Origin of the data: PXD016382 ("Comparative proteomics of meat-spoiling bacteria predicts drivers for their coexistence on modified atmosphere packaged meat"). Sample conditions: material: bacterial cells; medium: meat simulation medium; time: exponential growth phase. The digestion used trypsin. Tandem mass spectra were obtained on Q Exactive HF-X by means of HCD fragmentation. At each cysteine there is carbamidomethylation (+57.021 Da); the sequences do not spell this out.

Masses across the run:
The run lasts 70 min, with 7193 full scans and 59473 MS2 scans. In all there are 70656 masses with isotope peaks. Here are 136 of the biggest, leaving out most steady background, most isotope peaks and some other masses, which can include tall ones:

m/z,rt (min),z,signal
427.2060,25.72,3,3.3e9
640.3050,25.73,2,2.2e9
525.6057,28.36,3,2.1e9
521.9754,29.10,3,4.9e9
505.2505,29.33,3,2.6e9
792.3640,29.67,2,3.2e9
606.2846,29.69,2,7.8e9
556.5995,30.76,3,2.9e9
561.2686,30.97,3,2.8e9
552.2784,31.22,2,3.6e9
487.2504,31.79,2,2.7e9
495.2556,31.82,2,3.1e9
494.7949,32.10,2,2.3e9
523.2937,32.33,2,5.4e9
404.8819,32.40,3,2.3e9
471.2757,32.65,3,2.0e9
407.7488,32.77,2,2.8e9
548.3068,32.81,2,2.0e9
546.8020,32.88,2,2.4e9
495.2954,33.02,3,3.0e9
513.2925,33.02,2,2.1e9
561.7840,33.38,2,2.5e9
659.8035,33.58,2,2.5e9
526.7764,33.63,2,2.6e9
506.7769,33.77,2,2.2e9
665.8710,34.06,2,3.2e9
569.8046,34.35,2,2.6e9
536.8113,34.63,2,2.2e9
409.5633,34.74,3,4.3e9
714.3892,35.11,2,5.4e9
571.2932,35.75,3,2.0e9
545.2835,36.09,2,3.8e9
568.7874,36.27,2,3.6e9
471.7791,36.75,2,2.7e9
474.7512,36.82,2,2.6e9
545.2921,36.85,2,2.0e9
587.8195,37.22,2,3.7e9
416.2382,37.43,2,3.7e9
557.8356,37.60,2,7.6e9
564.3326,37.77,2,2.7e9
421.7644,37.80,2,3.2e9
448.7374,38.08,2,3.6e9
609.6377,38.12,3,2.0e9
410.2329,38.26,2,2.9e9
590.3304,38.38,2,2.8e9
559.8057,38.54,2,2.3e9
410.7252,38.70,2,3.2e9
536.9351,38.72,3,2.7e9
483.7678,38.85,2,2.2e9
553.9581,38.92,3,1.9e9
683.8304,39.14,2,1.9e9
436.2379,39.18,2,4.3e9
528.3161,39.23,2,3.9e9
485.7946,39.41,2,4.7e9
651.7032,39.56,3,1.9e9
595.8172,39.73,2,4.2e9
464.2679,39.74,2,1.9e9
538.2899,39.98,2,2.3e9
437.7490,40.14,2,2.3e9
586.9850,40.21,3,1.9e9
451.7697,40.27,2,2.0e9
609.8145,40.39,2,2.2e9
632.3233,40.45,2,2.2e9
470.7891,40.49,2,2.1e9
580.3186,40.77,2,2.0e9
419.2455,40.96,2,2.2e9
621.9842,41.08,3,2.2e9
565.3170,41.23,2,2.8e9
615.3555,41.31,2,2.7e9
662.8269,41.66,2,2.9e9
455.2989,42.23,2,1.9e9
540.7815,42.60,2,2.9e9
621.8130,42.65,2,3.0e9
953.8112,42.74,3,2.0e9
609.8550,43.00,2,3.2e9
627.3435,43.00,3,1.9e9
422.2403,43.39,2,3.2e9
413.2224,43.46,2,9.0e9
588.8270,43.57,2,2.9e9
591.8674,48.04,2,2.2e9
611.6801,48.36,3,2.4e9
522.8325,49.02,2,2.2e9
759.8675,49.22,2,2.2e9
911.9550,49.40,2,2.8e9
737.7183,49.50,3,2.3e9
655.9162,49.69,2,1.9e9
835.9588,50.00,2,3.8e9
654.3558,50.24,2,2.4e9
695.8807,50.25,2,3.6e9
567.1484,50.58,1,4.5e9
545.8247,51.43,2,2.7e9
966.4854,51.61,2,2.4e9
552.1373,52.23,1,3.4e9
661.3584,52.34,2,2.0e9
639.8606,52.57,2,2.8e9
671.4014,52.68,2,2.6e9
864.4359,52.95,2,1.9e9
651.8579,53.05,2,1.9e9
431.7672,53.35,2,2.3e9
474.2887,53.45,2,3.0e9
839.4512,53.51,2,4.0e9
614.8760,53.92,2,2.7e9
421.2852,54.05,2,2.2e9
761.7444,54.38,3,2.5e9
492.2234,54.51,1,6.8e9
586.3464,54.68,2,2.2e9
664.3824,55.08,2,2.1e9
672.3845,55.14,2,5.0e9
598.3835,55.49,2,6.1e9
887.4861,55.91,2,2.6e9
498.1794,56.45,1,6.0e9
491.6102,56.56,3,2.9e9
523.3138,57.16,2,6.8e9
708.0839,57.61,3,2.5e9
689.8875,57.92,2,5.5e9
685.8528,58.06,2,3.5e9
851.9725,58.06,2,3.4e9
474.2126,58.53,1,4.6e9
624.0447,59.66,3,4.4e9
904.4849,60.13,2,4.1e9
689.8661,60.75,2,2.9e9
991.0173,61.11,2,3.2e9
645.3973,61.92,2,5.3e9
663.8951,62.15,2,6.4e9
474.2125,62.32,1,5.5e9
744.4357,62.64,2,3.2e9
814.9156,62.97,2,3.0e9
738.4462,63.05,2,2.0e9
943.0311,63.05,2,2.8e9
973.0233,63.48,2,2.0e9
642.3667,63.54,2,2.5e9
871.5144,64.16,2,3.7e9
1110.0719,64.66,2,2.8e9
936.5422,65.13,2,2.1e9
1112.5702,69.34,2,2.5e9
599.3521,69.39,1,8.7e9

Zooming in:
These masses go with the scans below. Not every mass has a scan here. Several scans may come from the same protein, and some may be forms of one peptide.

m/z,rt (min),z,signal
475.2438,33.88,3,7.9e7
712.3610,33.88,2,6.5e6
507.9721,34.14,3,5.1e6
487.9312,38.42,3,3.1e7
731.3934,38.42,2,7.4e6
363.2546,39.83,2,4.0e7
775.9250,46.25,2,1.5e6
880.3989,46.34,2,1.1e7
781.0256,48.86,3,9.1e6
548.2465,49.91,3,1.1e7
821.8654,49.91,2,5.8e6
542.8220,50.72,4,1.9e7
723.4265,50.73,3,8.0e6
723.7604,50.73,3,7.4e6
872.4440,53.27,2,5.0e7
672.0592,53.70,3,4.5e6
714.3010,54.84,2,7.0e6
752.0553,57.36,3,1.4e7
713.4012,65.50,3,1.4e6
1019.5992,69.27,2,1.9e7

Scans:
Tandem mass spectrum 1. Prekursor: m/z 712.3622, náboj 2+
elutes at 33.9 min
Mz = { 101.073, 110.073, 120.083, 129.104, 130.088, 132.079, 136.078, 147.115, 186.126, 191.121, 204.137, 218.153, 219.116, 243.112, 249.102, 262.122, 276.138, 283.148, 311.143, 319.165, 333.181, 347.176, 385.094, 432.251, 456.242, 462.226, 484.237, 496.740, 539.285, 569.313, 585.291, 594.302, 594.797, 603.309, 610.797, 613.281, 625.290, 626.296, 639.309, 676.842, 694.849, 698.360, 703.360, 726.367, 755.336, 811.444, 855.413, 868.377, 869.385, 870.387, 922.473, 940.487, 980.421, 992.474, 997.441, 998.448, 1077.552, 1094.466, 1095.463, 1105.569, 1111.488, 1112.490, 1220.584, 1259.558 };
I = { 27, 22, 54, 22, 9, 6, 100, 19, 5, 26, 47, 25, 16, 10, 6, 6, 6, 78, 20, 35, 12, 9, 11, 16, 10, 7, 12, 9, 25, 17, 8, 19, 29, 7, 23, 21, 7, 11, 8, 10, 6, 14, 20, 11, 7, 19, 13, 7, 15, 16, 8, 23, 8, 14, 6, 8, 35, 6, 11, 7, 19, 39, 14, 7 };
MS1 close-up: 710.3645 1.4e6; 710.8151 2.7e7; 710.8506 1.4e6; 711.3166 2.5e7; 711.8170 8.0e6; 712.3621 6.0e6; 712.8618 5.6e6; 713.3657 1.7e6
Annotated peaks:
immonium Q: 101.07
immonium H: 110.07
immonium F: 120.08
y1-H2O: 129.10
y1-NH3: 130.09
y1: 147.12
y2-H2O: 186.13
a2: 191.12
y2: 204.14
b2: 219.12
internal-FQ: 276.14
y3: 319.17
b3: 347.18
y4: 432.25
a4: 456.24
b4: 484.24
b8^2+: 496.74
y5: 569.31
a5: 585.29
y10-H2O^2+: 594.30
y10-NH3^2+: 594.80
y10^2+: 603.31
b10^2+: 610.80
b5: 613.28
b11^2+: 639.31
y11^2+: 676.84
y6: 698.36
p-H2O^2+: 703.36
b6: 726.37
y7: 811.44
b7: 855.41
y8-H2O: 922.47
y8: 940.49
b8: 992.47
y9: 1077.55
b10: 1220.58
First choice: AFQHEIEHLDGK 99%
Source protein: Peptide deformylase (def, A0AAW8RDC9)
Apparently also in the isolation window: YFNQNEYEDAK (2+, m/z 710.82): y2 218.15, b2 311.14, y3 333.18, y4 462.23, y5 625.29, y7 868.38

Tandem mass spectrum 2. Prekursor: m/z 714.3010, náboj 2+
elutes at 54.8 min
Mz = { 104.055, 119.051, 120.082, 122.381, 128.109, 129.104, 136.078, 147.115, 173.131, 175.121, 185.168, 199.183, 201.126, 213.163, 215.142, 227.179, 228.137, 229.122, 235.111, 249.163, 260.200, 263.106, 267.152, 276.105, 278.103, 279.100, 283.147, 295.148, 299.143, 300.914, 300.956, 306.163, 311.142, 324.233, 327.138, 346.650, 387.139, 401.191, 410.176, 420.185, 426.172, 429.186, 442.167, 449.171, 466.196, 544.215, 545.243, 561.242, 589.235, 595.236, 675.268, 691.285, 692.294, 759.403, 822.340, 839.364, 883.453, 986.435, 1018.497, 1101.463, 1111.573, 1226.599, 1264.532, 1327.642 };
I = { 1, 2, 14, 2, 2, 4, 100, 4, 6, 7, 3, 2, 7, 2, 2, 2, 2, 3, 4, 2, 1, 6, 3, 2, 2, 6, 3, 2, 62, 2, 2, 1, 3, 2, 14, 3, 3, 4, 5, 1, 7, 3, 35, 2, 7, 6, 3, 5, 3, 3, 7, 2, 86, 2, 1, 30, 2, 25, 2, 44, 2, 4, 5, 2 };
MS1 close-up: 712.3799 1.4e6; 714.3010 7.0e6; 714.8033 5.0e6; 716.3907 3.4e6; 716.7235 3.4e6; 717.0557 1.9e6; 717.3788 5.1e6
Annotated peaks:
immonium M: 104.06
immonium F: 120.08
immonium Y: 136.08
y1: 175.12
internal-DF-CO: 235.11
internal-DF: 263.11
internal-FF-CO: 267.15
internal-YD: 279.10
internal-FF: 295.15
a2: 299.14
y2: 306.16
b2: 327.14
y5^2+: 346.65
internal-PEC: 387.14
internal-DFF: 410.18
y6^2+: 420.19
internal-YDF: 426.17
b3: 442.17
y3-NH3: 449.17
y3: 466.20
a4: 561.24
b4: 589.24
y4: 595.24
y5-NH3: 675.27
y5: 692.29
y6-NH3: 822.34
y6: 839.36
y7: 986.44
y8: 1101.46
y9: 1264.53
First choice: YYDFFPECMR 99%
Source protein: tRNA 5-hydroxyuridine methyltransferase (trmR, A0A2R7ZVR2)

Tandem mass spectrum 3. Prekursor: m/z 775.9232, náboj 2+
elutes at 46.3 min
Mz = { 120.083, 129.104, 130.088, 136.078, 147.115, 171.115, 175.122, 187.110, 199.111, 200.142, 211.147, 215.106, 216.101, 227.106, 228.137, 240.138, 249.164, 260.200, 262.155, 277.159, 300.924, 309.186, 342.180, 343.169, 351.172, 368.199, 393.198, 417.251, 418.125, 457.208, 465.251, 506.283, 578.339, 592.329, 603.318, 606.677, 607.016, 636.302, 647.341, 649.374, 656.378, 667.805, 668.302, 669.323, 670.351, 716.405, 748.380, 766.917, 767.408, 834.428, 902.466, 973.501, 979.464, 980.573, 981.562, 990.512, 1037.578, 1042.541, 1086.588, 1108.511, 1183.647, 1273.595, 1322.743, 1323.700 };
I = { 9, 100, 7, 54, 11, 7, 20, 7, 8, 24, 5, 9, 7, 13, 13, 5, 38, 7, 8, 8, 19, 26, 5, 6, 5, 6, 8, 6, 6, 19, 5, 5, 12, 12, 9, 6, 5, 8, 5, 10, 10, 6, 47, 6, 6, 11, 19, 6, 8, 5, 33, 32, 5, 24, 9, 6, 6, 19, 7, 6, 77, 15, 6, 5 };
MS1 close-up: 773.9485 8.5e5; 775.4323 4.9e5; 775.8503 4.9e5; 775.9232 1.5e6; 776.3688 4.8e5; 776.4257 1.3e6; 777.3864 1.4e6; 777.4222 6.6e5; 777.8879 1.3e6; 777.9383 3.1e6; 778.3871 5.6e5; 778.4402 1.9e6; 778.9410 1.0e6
Annotated peaks:
y1: 175.12
b3-NH3: 351.17
b3: 368.20
y3: 417.25
b4: 465.25
b5: 578.34
y11^2+: 592.33
y5: 603.32
b6: 649.37
y12^2+: 656.38
y6: 716.41
p-H2O^2+: 766.92
p-NH3^2+: 767.41
y8: 902.47
y9: 973.50
y10: 1086.59
y11: 1183.65
First choice: [Gln->pyro-Glu]-QQKPLAGELGEIER 99%
Source protein: tRNA 5-hydroxyuridine methyltransferase (trmR, A0A2R7ZVR2)

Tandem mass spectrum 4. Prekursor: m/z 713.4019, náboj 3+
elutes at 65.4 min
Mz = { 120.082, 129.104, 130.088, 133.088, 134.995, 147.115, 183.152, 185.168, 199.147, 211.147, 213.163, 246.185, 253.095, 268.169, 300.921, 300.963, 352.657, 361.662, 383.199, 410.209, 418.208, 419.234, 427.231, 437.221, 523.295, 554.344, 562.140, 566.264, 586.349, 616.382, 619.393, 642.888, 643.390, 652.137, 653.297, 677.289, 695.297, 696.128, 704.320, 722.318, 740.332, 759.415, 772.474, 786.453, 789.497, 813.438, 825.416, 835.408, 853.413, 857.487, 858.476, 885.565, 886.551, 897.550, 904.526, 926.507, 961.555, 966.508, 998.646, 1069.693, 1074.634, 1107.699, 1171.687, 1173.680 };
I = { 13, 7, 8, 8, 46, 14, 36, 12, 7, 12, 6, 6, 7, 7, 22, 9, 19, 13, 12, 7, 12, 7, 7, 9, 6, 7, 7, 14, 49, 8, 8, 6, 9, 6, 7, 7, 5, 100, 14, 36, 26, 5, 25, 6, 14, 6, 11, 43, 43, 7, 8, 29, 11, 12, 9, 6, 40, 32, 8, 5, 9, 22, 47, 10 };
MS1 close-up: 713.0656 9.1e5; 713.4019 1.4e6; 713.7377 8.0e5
Annotated peaks:
y1-H2O: 129.10
y1-NH3: 130.09
y1: 147.12
internal-LP-CO: 183.15
internal-IV-CO: 185.17
internal-LP: 211.15
internal-IV: 213.16
y2: 246.19
b2: 253.10
internal-PLG: 268.17
b7-H2O^2+: 361.66
internal-PLGD: 383.20
b8-H2O^2+: 418.21
b4: 437.22
b5: 566.26
y11^2+: 586.35
y5: 619.39
y12^2+: 642.89
y12^2+ isotope: 643.39
b6: 653.30
b7-H2O: 722.32
b7: 740.33
y7-NH3: 772.47
y7: 789.50
a8: 825.42
b8-H2O: 835.41
b8: 853.41
y9-CH4SO: 897.55
y8: 904.53
y9: 961.56
b9: 966.51
y10: 1074.63
y11: 1171.69
First choice: HDALESSILPLGDGLLM[Oxidation]IVK as its M+1 isotope 99%
Source protein: tRNA 5-hydroxyuridine methyltransferase (trmR, A0A2R7ZVR2)

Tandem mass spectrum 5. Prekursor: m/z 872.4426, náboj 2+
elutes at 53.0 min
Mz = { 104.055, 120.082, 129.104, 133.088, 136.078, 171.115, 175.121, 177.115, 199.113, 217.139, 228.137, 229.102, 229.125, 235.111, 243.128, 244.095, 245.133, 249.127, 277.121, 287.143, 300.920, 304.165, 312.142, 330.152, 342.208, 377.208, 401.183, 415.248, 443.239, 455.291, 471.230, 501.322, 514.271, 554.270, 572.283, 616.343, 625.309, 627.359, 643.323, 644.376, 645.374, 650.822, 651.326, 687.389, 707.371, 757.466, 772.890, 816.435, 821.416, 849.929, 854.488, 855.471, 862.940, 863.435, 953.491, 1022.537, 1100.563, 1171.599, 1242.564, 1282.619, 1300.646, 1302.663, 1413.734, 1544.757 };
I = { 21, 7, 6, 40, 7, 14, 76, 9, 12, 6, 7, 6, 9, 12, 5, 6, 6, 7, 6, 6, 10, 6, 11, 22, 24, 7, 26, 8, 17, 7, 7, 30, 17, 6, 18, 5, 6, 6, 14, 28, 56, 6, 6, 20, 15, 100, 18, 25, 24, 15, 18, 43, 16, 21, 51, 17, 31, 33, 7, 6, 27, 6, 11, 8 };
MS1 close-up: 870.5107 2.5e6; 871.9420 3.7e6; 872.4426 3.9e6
Annotated peaks: none
First choice: no peptide assigned

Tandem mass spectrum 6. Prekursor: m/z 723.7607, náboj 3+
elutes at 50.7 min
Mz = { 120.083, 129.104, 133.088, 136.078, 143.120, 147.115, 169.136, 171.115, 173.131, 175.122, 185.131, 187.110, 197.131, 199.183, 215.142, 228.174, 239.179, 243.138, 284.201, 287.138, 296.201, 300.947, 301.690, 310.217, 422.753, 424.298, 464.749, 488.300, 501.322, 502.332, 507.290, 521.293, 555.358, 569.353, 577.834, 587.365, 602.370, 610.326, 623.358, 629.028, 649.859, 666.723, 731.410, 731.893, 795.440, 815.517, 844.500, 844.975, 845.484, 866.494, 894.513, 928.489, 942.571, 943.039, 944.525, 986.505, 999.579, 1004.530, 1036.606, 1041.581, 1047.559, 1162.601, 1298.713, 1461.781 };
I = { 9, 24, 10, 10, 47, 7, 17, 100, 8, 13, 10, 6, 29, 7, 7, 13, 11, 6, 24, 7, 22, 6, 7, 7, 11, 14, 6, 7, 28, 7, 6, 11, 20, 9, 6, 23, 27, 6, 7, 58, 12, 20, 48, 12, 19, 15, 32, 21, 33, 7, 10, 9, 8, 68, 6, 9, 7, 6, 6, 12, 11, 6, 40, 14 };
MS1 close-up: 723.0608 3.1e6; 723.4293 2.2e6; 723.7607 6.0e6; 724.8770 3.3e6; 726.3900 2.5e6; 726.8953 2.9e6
Annotated peaks:
immonium Y: 136.08
a2: 143.12
internal-PV-CO: 169.14
b2: 171.12
y1: 175.12
internal-PV: 197.13
internal-EI-CO: 215.14
internal-VK: 228.17
internal-EI: 243.14
b3: 284.20
internal-PVV: 296.20
y5^2+: 301.69
internal-VLP: 310.22
y7^2+: 422.75
internal-PVVK: 424.30
y4: 501.32
internal-PVVKY: 587.37
y5: 602.37
y16^3+: 629.03
y11^2+: 649.86
y17^3+: 666.72
y6: 731.41
y13^2+: 795.44
y7: 844.50
y14^2+: 844.98
y14^2+ isotope: 845.48
y15^2+: 894.51
y16^2+: 943.04
y17^2+: 999.58
y11: 1298.71
y12: 1461.78
First choice: AVLPVVKYPDEILETPTKR as its M+1 isotope 99%
Source protein: Peptide deformylase (def, A0AAW8RDC9)

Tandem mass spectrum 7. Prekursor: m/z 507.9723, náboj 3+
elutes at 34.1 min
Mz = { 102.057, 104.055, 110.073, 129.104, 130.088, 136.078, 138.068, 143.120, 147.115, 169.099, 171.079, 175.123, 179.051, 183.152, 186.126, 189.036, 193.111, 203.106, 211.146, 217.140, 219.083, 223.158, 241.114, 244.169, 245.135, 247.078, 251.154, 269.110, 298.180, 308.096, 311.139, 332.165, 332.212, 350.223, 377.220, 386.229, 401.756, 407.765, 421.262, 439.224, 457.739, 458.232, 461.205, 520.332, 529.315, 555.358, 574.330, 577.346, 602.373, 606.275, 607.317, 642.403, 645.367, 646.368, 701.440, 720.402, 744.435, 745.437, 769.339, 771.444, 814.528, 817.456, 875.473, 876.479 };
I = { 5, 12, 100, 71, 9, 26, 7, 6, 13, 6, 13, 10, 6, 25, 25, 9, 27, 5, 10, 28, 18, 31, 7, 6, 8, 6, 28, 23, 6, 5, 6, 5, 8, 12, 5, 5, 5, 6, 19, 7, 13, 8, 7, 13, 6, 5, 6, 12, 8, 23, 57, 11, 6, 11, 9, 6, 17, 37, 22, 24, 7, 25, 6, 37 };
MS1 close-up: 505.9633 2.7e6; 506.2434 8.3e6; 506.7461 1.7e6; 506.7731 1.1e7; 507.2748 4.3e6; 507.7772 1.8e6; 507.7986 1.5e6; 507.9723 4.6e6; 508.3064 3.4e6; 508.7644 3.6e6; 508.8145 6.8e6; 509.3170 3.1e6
Annotated peaks:
immonium E: 102.06
immonium H: 110.07
y1-H2O: 129.10
y1-NH3: 130.09
immonium Y: 136.08
y1: 147.12
a2: 223.16
b2: 251.15
internal-PAY: 332.17
b3-H2O: 332.21
b3: 350.22
b8^2+: 401.76
b4: 421.26
y3: 439.22
b5: 520.33
y5: 607.32
y6: 720.40
y7: 817.46
First choice: HIVAVGKPIPAYEK 99%
Source protein: N-acetyltransferase domain-containing protein (CKN69_12025, A0A7Z8CX81)

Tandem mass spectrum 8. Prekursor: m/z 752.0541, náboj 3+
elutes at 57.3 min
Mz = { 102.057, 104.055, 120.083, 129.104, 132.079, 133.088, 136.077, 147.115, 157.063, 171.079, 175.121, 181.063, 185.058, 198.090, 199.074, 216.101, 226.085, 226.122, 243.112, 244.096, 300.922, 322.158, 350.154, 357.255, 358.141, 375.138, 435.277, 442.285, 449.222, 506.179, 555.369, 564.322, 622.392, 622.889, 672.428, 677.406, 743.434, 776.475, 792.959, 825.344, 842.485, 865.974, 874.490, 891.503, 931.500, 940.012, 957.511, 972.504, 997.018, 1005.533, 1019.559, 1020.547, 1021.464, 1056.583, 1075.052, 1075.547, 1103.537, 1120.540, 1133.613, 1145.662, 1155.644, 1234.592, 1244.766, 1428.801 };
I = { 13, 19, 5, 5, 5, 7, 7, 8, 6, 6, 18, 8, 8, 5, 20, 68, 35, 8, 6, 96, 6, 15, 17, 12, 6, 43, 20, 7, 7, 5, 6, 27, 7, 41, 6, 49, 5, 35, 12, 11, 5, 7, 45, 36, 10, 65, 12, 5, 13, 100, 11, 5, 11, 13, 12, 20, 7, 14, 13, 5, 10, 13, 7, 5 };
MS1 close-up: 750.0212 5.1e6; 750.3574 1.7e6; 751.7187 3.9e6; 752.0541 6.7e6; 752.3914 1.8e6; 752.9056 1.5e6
Annotated peaks:
immonium E: 102.06
immonium M: 104.06
immonium F: 120.08
immonium Y: 136.08
y1: 175.12
a2: 216.10
b2-H2O: 226.09
internal-NQ: 243.11
b2: 244.10
internal-NQD: 358.14
b3: 375.14
y3: 435.28
b4: 506.18
y4: 564.32
y5: 677.41
y6: 776.48
y13^2+: 792.96
b6: 825.34
y14-NH3^2+: 865.97
y14^2+: 874.49
y7: 891.50
y15-NH3^2+: 931.50
y15^2+: 940.01
y16-NH3^2+: 997.02
y16^2+: 1005.53
y8: 1019.56
b8: 1021.46
b9: 1120.54
y9: 1133.61
b10: 1234.59
y12: 1428.80
First choice: NEMMYRPVVNQDVLEFIR as its M+1 isotope 90%
Source protein: tRNA 5-hydroxyuridine methyltransferase (trmR, A0A2R7ZVR2)
Apparently also in the isolation window: WYVVDATDIPLGR (2+, m/z 752.90): b2 350.15, y4 442.29, b3 449.22, y5 555.37, y8 842.49, y9 957.51, y10 1056.58, y11 1155.64

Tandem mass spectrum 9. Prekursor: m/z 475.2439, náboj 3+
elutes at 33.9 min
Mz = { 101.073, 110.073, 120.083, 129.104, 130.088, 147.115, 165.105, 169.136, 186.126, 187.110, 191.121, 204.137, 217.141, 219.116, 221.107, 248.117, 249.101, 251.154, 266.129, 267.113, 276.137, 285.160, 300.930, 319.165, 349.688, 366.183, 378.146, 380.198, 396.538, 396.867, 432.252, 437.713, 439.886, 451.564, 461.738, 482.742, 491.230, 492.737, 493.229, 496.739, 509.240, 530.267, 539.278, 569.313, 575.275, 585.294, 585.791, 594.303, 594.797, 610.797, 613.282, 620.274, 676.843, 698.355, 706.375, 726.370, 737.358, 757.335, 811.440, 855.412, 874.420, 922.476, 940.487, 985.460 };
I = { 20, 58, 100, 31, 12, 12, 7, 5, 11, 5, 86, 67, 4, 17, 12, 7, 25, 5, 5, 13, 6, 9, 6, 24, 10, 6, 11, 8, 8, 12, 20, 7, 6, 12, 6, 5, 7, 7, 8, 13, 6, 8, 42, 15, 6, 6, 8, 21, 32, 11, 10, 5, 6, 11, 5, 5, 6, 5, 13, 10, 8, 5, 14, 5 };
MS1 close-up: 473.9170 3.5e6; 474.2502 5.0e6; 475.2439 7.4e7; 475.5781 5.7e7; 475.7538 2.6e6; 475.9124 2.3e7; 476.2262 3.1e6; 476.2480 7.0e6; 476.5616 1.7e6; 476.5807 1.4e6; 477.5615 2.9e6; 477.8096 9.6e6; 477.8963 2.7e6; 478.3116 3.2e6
Same neutral mass as scan 1, at another charge and at about the same time. Recurring here: scan 1's y2, y3, y4, y5, y6, y7, y8 and y11^2+.
Annotated peaks:
immonium Q: 101.07
immonium H: 110.07
immonium F: 120.08
y1-H2O: 129.10
y1-NH3: 130.09
y1: 147.12
y2-H2O: 186.13
y2-NH3: 187.11
a2: 191.12
y2: 204.14
b2: 219.12
internal-HE-H2O: 249.10
internal-HL: 251.15
internal-QH: 266.13
internal-HE: 267.11
internal-FQ: 276.14
y5^2+: 285.16
y3: 319.17
internal-HLD: 366.18
internal-HEI: 380.20
y4: 432.25
y11^3+: 451.56
y8-H2O^2+: 461.74
b8^2+: 496.74
internal-HEIE: 509.24
y9-H2O^2+: 530.27
y9^2+: 539.28
y5: 569.31
y10-H2O^2+: 594.30
y10-NH3^2+: 594.80
b10^2+: 610.80
b5: 613.28
y11^2+: 676.84
y6: 698.36
b6: 726.37
y7: 811.44
b7: 855.41
y8-H2O: 922.48
y8: 940.49
First choice: AFQHEIEHLDGK 99%
Source protein: Peptide deformylase (def, A0AAW8RDC9)

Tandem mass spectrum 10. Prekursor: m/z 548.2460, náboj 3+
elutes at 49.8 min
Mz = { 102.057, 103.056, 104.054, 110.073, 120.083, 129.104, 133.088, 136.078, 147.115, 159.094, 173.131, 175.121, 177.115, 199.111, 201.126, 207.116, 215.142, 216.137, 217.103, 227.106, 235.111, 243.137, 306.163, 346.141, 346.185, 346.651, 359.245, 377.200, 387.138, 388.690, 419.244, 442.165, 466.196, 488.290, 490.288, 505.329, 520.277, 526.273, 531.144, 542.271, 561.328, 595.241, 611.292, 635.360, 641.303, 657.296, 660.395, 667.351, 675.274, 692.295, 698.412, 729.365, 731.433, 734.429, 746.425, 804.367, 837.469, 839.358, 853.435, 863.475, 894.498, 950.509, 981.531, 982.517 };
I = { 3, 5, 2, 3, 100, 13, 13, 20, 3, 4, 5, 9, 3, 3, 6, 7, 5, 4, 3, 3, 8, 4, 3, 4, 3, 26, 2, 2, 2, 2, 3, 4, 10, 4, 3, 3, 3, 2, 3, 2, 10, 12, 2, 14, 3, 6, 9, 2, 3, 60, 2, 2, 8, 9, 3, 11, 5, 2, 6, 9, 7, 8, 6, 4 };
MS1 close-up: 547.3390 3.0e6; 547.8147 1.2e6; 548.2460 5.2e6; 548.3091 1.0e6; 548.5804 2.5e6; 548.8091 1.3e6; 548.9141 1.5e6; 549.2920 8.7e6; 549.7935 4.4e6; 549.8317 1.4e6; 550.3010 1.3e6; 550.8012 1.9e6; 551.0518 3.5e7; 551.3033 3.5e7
Compared with scan 2, the neutral mass is about 215.13 Da heavier. Shared peaks include that scan's y1, y2, y3, y4, y5, y5^2+ and y6. Shifted by that mass: scan 2's b2 to 542.27 (b4 here), b3 to 657.30 (b5 here), b4 to 804.37 (b6 here).
Annotated peaks:
immonium E: 102.06
immonium M: 104.05
immonium F: 120.08
immonium Y: 136.08
y1: 175.12
b2-NH3: 199.11
b2: 216.14
internal-PE: 227.11
y2: 306.16
y5^2+: 346.65
internal-PEC: 387.14
internal-YYD: 442.17
y3: 466.20
b4: 542.27
y4: 595.24
b5: 657.30
y5-NH3: 675.27
y5: 692.30
b6: 804.37
y6: 839.36
First choice: SKYYDFFPECMR 99%
Source protein: tRNA 5-hydroxyuridine methyltransferase (trmR, A0A2R7ZVR2)

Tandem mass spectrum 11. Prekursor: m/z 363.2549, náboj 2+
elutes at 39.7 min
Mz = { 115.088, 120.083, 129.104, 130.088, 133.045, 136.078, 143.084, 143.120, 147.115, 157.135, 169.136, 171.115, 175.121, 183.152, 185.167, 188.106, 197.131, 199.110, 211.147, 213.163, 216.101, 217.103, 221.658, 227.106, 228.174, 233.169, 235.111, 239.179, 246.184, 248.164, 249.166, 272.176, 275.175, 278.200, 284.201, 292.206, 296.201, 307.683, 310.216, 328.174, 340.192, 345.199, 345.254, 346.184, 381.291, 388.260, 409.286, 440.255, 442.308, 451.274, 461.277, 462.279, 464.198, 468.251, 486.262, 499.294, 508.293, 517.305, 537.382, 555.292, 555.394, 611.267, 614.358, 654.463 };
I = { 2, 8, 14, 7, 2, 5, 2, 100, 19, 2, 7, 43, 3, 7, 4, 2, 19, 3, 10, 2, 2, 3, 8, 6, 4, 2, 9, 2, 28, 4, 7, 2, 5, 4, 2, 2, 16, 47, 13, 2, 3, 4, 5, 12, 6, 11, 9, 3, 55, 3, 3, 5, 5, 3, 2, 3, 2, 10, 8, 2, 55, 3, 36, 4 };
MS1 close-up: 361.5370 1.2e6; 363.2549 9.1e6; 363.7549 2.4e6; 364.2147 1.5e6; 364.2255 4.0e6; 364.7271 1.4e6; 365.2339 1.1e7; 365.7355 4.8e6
Annotated peaks:
y1-H2O: 129.10
y1-NH3: 130.09
a2: 143.12
y1: 147.12
internal-PV-CO: 169.14
b2: 171.12
internal-LP-CO: 183.15
internal-VL-CO: 185.17
internal-PV: 197.13
internal-LP: 211.15
internal-VL: 213.16
y4^2+: 221.66
y2-H2O: 228.17
y2: 246.18
y5^2+: 278.20
b3: 284.20
internal-PVV: 296.20
internal-VLP: 310.22
y3: 345.25
internal-VLPV: 409.29
y4: 442.31
y5: 555.39
y6: 654.46
First choice: AVLPVVK 99%
Source protein: Peptide deformylase (def, A0AAW8RDC9)

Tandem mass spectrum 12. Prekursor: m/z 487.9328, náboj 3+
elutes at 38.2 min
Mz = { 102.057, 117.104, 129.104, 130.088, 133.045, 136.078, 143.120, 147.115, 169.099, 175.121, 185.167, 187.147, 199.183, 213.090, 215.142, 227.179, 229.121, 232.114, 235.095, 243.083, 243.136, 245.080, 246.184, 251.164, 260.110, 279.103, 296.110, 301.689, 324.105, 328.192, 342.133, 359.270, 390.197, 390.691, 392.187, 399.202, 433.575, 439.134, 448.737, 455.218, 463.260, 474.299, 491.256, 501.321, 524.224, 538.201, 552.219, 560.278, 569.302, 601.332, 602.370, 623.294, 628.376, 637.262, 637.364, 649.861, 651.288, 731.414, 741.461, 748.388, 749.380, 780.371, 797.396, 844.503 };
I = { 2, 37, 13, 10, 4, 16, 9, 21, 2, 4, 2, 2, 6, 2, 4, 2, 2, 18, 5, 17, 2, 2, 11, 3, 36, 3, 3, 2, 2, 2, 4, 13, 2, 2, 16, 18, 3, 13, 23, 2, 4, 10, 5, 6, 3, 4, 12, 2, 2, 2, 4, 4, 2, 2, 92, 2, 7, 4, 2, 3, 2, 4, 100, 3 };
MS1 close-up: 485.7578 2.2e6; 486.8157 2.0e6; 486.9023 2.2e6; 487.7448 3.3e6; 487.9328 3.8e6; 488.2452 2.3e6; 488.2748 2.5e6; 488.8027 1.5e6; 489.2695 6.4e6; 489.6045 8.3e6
Annotated peaks:
immonium E: 102.06
immonium Y: 136.08
y1: 175.12
y4^2+: 251.16
y5^2+: 301.69
y11^3+: 433.58
y4: 501.32
y10^2+: 601.33
y5: 602.37
y11^2+: 649.86
y6: 731.41
y7: 844.50
First choice: YPDEILETPTKR 90%
Source protein: Peptide deformylase (def, A0AAW8RDC9)

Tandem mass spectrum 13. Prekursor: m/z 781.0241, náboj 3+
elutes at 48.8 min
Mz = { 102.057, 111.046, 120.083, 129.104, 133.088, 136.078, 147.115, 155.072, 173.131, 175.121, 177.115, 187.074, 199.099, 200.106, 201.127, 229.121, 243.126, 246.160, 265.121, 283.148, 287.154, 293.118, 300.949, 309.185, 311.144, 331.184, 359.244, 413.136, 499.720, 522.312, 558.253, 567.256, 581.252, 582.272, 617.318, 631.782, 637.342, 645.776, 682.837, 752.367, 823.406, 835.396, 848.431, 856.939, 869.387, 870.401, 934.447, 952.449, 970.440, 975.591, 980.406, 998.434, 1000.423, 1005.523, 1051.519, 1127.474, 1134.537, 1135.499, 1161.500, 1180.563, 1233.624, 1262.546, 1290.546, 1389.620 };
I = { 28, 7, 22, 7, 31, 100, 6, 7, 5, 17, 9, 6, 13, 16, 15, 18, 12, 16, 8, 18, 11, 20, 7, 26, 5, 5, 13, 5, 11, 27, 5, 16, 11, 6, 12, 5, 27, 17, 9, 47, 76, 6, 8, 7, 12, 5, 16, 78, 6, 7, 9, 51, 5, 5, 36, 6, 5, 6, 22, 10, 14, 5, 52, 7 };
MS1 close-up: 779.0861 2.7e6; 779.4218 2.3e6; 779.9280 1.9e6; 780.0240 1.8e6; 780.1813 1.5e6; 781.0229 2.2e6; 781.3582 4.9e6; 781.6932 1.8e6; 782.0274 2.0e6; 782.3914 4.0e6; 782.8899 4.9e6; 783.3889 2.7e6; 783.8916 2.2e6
Annotated peaks:
immonium E: 102.06
immonium F: 120.08
immonium Y: 136.08
y1: 175.12
internal-GE: 187.07
internal-EV-CO: 201.13
internal-EV: 229.12
y2: 246.16
internal-EY-CO: 265.12
a2: 283.15
internal-EY: 293.12
b2: 311.14
y3: 359.24
b8^2+: 499.72
y4: 522.31
b9^2+: 581.25
b4: 582.27
y5: 637.34
b10^2+: 645.78
y6: 752.37
y7: 823.41
b7: 869.39
y8-H2O: 934.45
y8: 952.45
a8: 970.44
b8: 998.43
y9: 1051.52
b9: 1161.50
y10: 1180.56
a10: 1262.55
b10: 1290.55
b11: 1389.62
First choice: YFDRTGEEYEVEADDYLAR 99%
Source protein: Peptide deformylase (def, A0AAW8RDC9)

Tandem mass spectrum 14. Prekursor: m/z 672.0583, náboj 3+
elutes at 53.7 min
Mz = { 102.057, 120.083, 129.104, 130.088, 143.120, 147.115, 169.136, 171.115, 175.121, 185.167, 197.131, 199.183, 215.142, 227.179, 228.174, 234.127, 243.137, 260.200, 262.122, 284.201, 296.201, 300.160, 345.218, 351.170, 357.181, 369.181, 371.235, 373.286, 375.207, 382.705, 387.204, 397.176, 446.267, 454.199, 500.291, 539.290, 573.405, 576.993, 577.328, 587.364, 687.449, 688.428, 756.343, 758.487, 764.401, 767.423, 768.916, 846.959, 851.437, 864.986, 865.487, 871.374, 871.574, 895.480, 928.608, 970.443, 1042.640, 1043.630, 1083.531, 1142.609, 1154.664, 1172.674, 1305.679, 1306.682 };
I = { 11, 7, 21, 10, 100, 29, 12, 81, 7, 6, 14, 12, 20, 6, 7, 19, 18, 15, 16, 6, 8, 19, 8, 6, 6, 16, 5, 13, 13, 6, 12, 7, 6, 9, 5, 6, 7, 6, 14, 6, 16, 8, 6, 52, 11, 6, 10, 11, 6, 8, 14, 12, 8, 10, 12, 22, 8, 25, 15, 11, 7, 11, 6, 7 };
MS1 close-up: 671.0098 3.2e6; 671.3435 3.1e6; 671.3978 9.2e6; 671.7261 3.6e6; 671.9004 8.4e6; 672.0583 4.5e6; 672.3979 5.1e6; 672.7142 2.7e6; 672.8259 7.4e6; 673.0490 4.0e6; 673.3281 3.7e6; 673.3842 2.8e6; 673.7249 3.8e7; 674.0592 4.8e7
Annotated peaks:
immonium E: 102.06
y1-H2O: 129.10
y1-NH3: 130.09
a2: 143.12
y1: 147.12
b2: 171.12
b3: 284.20
internal-PVV: 296.20
internal-TPT: 300.16
y3: 345.22
y4: 446.27
y15^3+: 576.99
y15^3+ isotope: 577.33
internal-PVVKY: 587.36
y15^2+: 864.99
y15^2+ isotope: 865.49
y10: 1142.61
y11: 1305.68
y11 isotope: 1306.68
First choice: AVLPVVKYPDEILETPTK as its M+2 isotope 90%
Source protein: Peptide deformylase (def, A0AAW8RDC9)

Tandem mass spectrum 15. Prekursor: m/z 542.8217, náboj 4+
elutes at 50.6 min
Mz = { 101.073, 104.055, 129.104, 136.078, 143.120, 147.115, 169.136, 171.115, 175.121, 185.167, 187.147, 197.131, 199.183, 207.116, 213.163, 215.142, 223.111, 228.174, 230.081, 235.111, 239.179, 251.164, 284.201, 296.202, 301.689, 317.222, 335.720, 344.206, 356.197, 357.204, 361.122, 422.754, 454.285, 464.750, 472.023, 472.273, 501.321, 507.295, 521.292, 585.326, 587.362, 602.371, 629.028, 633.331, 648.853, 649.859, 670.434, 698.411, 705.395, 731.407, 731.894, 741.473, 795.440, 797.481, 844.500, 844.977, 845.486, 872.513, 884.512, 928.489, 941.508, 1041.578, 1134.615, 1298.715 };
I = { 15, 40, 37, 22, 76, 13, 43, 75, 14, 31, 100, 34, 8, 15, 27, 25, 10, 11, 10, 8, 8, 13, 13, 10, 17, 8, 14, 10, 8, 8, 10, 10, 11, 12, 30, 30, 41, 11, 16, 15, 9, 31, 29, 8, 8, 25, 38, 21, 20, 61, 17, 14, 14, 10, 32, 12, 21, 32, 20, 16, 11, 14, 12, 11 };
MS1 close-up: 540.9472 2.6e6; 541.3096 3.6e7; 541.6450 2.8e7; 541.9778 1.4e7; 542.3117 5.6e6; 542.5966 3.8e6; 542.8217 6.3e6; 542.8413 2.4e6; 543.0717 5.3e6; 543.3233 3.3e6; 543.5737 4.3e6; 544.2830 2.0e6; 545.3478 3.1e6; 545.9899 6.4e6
Against scan 12, this peptide measures about 706.48 Da heavier. Shared peaks include scan 12's y1, y4, y4^2+, y5, y5^2+, y6, y7 and y11^2+.
Annotated peaks:
immonium Y: 136.08
a2: 143.12
b2: 171.12
y1: 175.12
y4^2+: 251.16
b3: 284.20
internal-PVV: 296.20
y5^2+: 301.69
y6-H2O^2+: 357.20
y7^2+: 422.75
y16^4+: 472.02
y16^4+ isotope: 472.27
y4: 501.32
internal-PVVKY: 587.36
y5: 602.37
y16^3+: 629.03
y11^2+: 649.86
y6: 731.41
y13^2+: 795.44
y7: 844.50
y14^2+: 844.98
y14^2+ isotope: 845.49
y11: 1298.72
First choice: AVLPVVKYPDEILETPTKR 99%
Source protein: Peptide deformylase (def, A0AAW8RDC9)
Apparently also in the isolation window: MNNMSYSVLMHGLK (3+, m/z 542.27): y1 147.12, y3 317.22, y4 454.29, y5 585.33, y6 698.41, y7 797.48, y8 884.51, y10 1134.62

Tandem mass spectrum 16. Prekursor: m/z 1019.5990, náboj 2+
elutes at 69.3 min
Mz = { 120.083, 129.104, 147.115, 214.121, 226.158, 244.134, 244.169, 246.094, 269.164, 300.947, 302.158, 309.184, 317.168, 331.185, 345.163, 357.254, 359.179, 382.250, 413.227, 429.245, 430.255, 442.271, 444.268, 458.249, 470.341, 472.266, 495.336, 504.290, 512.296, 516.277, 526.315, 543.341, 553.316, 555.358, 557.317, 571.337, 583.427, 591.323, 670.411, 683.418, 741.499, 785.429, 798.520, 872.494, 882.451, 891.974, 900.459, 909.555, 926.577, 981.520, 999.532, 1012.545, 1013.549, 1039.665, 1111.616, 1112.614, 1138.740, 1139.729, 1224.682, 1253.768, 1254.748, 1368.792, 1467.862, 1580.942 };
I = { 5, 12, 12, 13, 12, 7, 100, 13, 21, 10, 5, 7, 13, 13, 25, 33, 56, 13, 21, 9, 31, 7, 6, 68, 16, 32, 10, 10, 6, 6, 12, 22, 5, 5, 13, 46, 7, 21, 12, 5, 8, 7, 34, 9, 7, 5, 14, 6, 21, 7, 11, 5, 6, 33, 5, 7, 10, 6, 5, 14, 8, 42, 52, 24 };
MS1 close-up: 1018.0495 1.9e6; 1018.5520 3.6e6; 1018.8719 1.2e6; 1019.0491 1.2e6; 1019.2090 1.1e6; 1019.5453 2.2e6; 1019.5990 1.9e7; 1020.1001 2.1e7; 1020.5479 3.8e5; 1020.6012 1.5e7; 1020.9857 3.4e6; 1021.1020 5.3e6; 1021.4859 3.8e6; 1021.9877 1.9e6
Annotated peaks:
a2: 129.10
y1: 147.12
b3: 214.12
y2-H2O: 226.16
y2: 244.17
internal-GGM: 246.09
internal-GML: 302.16
a4: 317.17
b4: 345.16
y3: 357.25
internal-GGML: 359.18
a5: 430.26
b5: 458.25
y4: 470.34
a6: 543.34
b6: 571.34
y5: 583.43
b7: 670.41
y7: 741.50
b8: 785.43
y8: 798.52
b9-H2O: 882.45
b9: 900.46
y9-NH3: 909.56
y9: 926.58
b10-H2O: 981.52
b10: 999.53
y10: 1039.67
b11: 1112.61
y11: 1138.74
y12: 1253.77
y13: 1368.79
y14: 1467.86
y15: 1580.94
First choice: VGGMLIVDDVLQGGTILLPK 99%
Source protein: tRNA 5-hydroxyuridine methyltransferase (trmR, A0A2R7ZVR2)

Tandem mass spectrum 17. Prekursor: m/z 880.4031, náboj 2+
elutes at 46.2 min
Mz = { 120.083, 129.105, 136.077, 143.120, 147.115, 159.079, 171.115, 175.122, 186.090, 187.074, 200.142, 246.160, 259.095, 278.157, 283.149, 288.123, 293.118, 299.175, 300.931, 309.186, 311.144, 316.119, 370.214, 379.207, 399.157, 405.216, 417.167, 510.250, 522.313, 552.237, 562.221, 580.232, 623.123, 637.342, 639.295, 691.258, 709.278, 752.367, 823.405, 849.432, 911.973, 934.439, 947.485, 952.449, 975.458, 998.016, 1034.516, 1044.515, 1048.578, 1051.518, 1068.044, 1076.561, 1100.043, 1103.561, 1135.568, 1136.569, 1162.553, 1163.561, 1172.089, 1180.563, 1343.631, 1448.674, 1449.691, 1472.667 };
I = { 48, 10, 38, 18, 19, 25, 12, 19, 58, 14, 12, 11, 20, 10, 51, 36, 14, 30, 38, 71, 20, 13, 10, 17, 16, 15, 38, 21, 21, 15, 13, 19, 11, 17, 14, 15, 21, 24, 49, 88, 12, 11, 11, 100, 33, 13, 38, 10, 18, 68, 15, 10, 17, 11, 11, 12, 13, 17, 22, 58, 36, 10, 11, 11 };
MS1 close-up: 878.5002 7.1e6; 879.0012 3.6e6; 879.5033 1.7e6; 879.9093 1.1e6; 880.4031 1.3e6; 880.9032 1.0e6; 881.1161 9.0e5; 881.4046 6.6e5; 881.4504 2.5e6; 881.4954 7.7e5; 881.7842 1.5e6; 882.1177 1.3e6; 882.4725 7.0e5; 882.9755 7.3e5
Relative to scan 13, the neutral mass is about 581.26 Da lighter. The peaks in common include that scan's y2, y4, y5, y6, y7, y8, y9 and y10. Shifted by that mass: scan 13's b7 to 288.12 (b3 here), b8 to 417.17 (b4 here), b9 to 580.23 (b5 here), b10 to 709.28 (b6 here).
Annotated peaks:
immonium Y: 136.08
b2: 159.08
y1: 175.12
internal-GE: 187.07
y2: 246.16
internal-EE: 259.10
b3: 288.12
internal-EY: 293.12
internal-GEE: 316.12
b4-H2O: 399.16
b4: 417.17
y4: 522.31
a5: 552.24
b5-H2O: 562.22
b5: 580.23
y5: 637.34
b6: 709.28
y6: 752.37
y7: 823.41
y8-H2O: 934.44
y8: 952.45
y9: 1051.52
y10-H2O: 1162.55
y10-H2O isotope: 1163.56
y10: 1180.56
y11: 1343.63
y12: 1472.67
First choice: TGEEYEVEADDYLAR 99%
Source protein: Peptide deformylase (def, A0AAW8RDC9)
Apparently also in the isolation window: ANIAALNQIHYDGATIGNNEGVGNSK (3+, m/z 881.11): y1 147.12, b2 186.09, b3 299.18, b4 370.21, y4 405.22, y10 975.46

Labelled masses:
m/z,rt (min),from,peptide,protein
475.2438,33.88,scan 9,AFQHEIEHLDGK,def
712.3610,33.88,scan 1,AFQHEIEHLDGK,def
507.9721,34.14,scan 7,HIVAVGKPIPAYEK,N-acetyltransferase domain-containing protein (A0A7Z8CX81)
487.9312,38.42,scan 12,YPDEILETPTKR,def
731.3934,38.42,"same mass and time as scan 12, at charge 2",YPDEILETPTKR,def
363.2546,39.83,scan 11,AVLPVVK,def
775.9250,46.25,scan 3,[Gln->pyro-Glu]-QQKPLAGELGEIER,trmR
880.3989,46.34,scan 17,TGEEYEVEADDYLAR,def
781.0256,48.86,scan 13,YFDRTGEEYEVEADDYLAR,def
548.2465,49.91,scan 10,SKYYDFFPECMR,trmR
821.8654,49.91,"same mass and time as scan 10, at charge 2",SKYYDFFPECMR,trmR
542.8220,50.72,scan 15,AVLPVVKYPDEILETPTKR,def
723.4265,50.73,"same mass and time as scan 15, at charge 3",AVLPVVKYPDEILETPTKR,def
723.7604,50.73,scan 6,AVLPVVKYPDEILETPTKR as its M+1 isotope,def
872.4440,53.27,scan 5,unlabelled,-
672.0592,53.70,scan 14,AVLPVVKYPDEILETPTK as its M+2 isotope,def
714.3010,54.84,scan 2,YYDFFPECMR,trmR
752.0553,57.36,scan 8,NEMMYRPVVNQDVLEFIR as its M+1 isotope,trmR
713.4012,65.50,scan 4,HDALESSILPLGDGLLM[Oxidation]IVK as its M+1 isotope,trmR
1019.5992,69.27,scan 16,VGGMLIVDDVLQGGTILLPK,trmR

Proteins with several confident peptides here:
- Scans 1, 6, 9, 11, 12, 13, 14, 15 and 17: 7 peptides of Peptide deformylase (def, A0AAW8RDC9). These scans cover residues 2-20 and 110-140 of its 163 residues.
- Scans 2, 3, 4, 8, 10 and 16: 6 peptides of tRNA 5-hydroxyuridine methyltransferase (trmR, A0A2R7ZVR2). These scans cover residues 4-21, 23-36, 144-155, 159-178 and 202-221 of its 232 residues.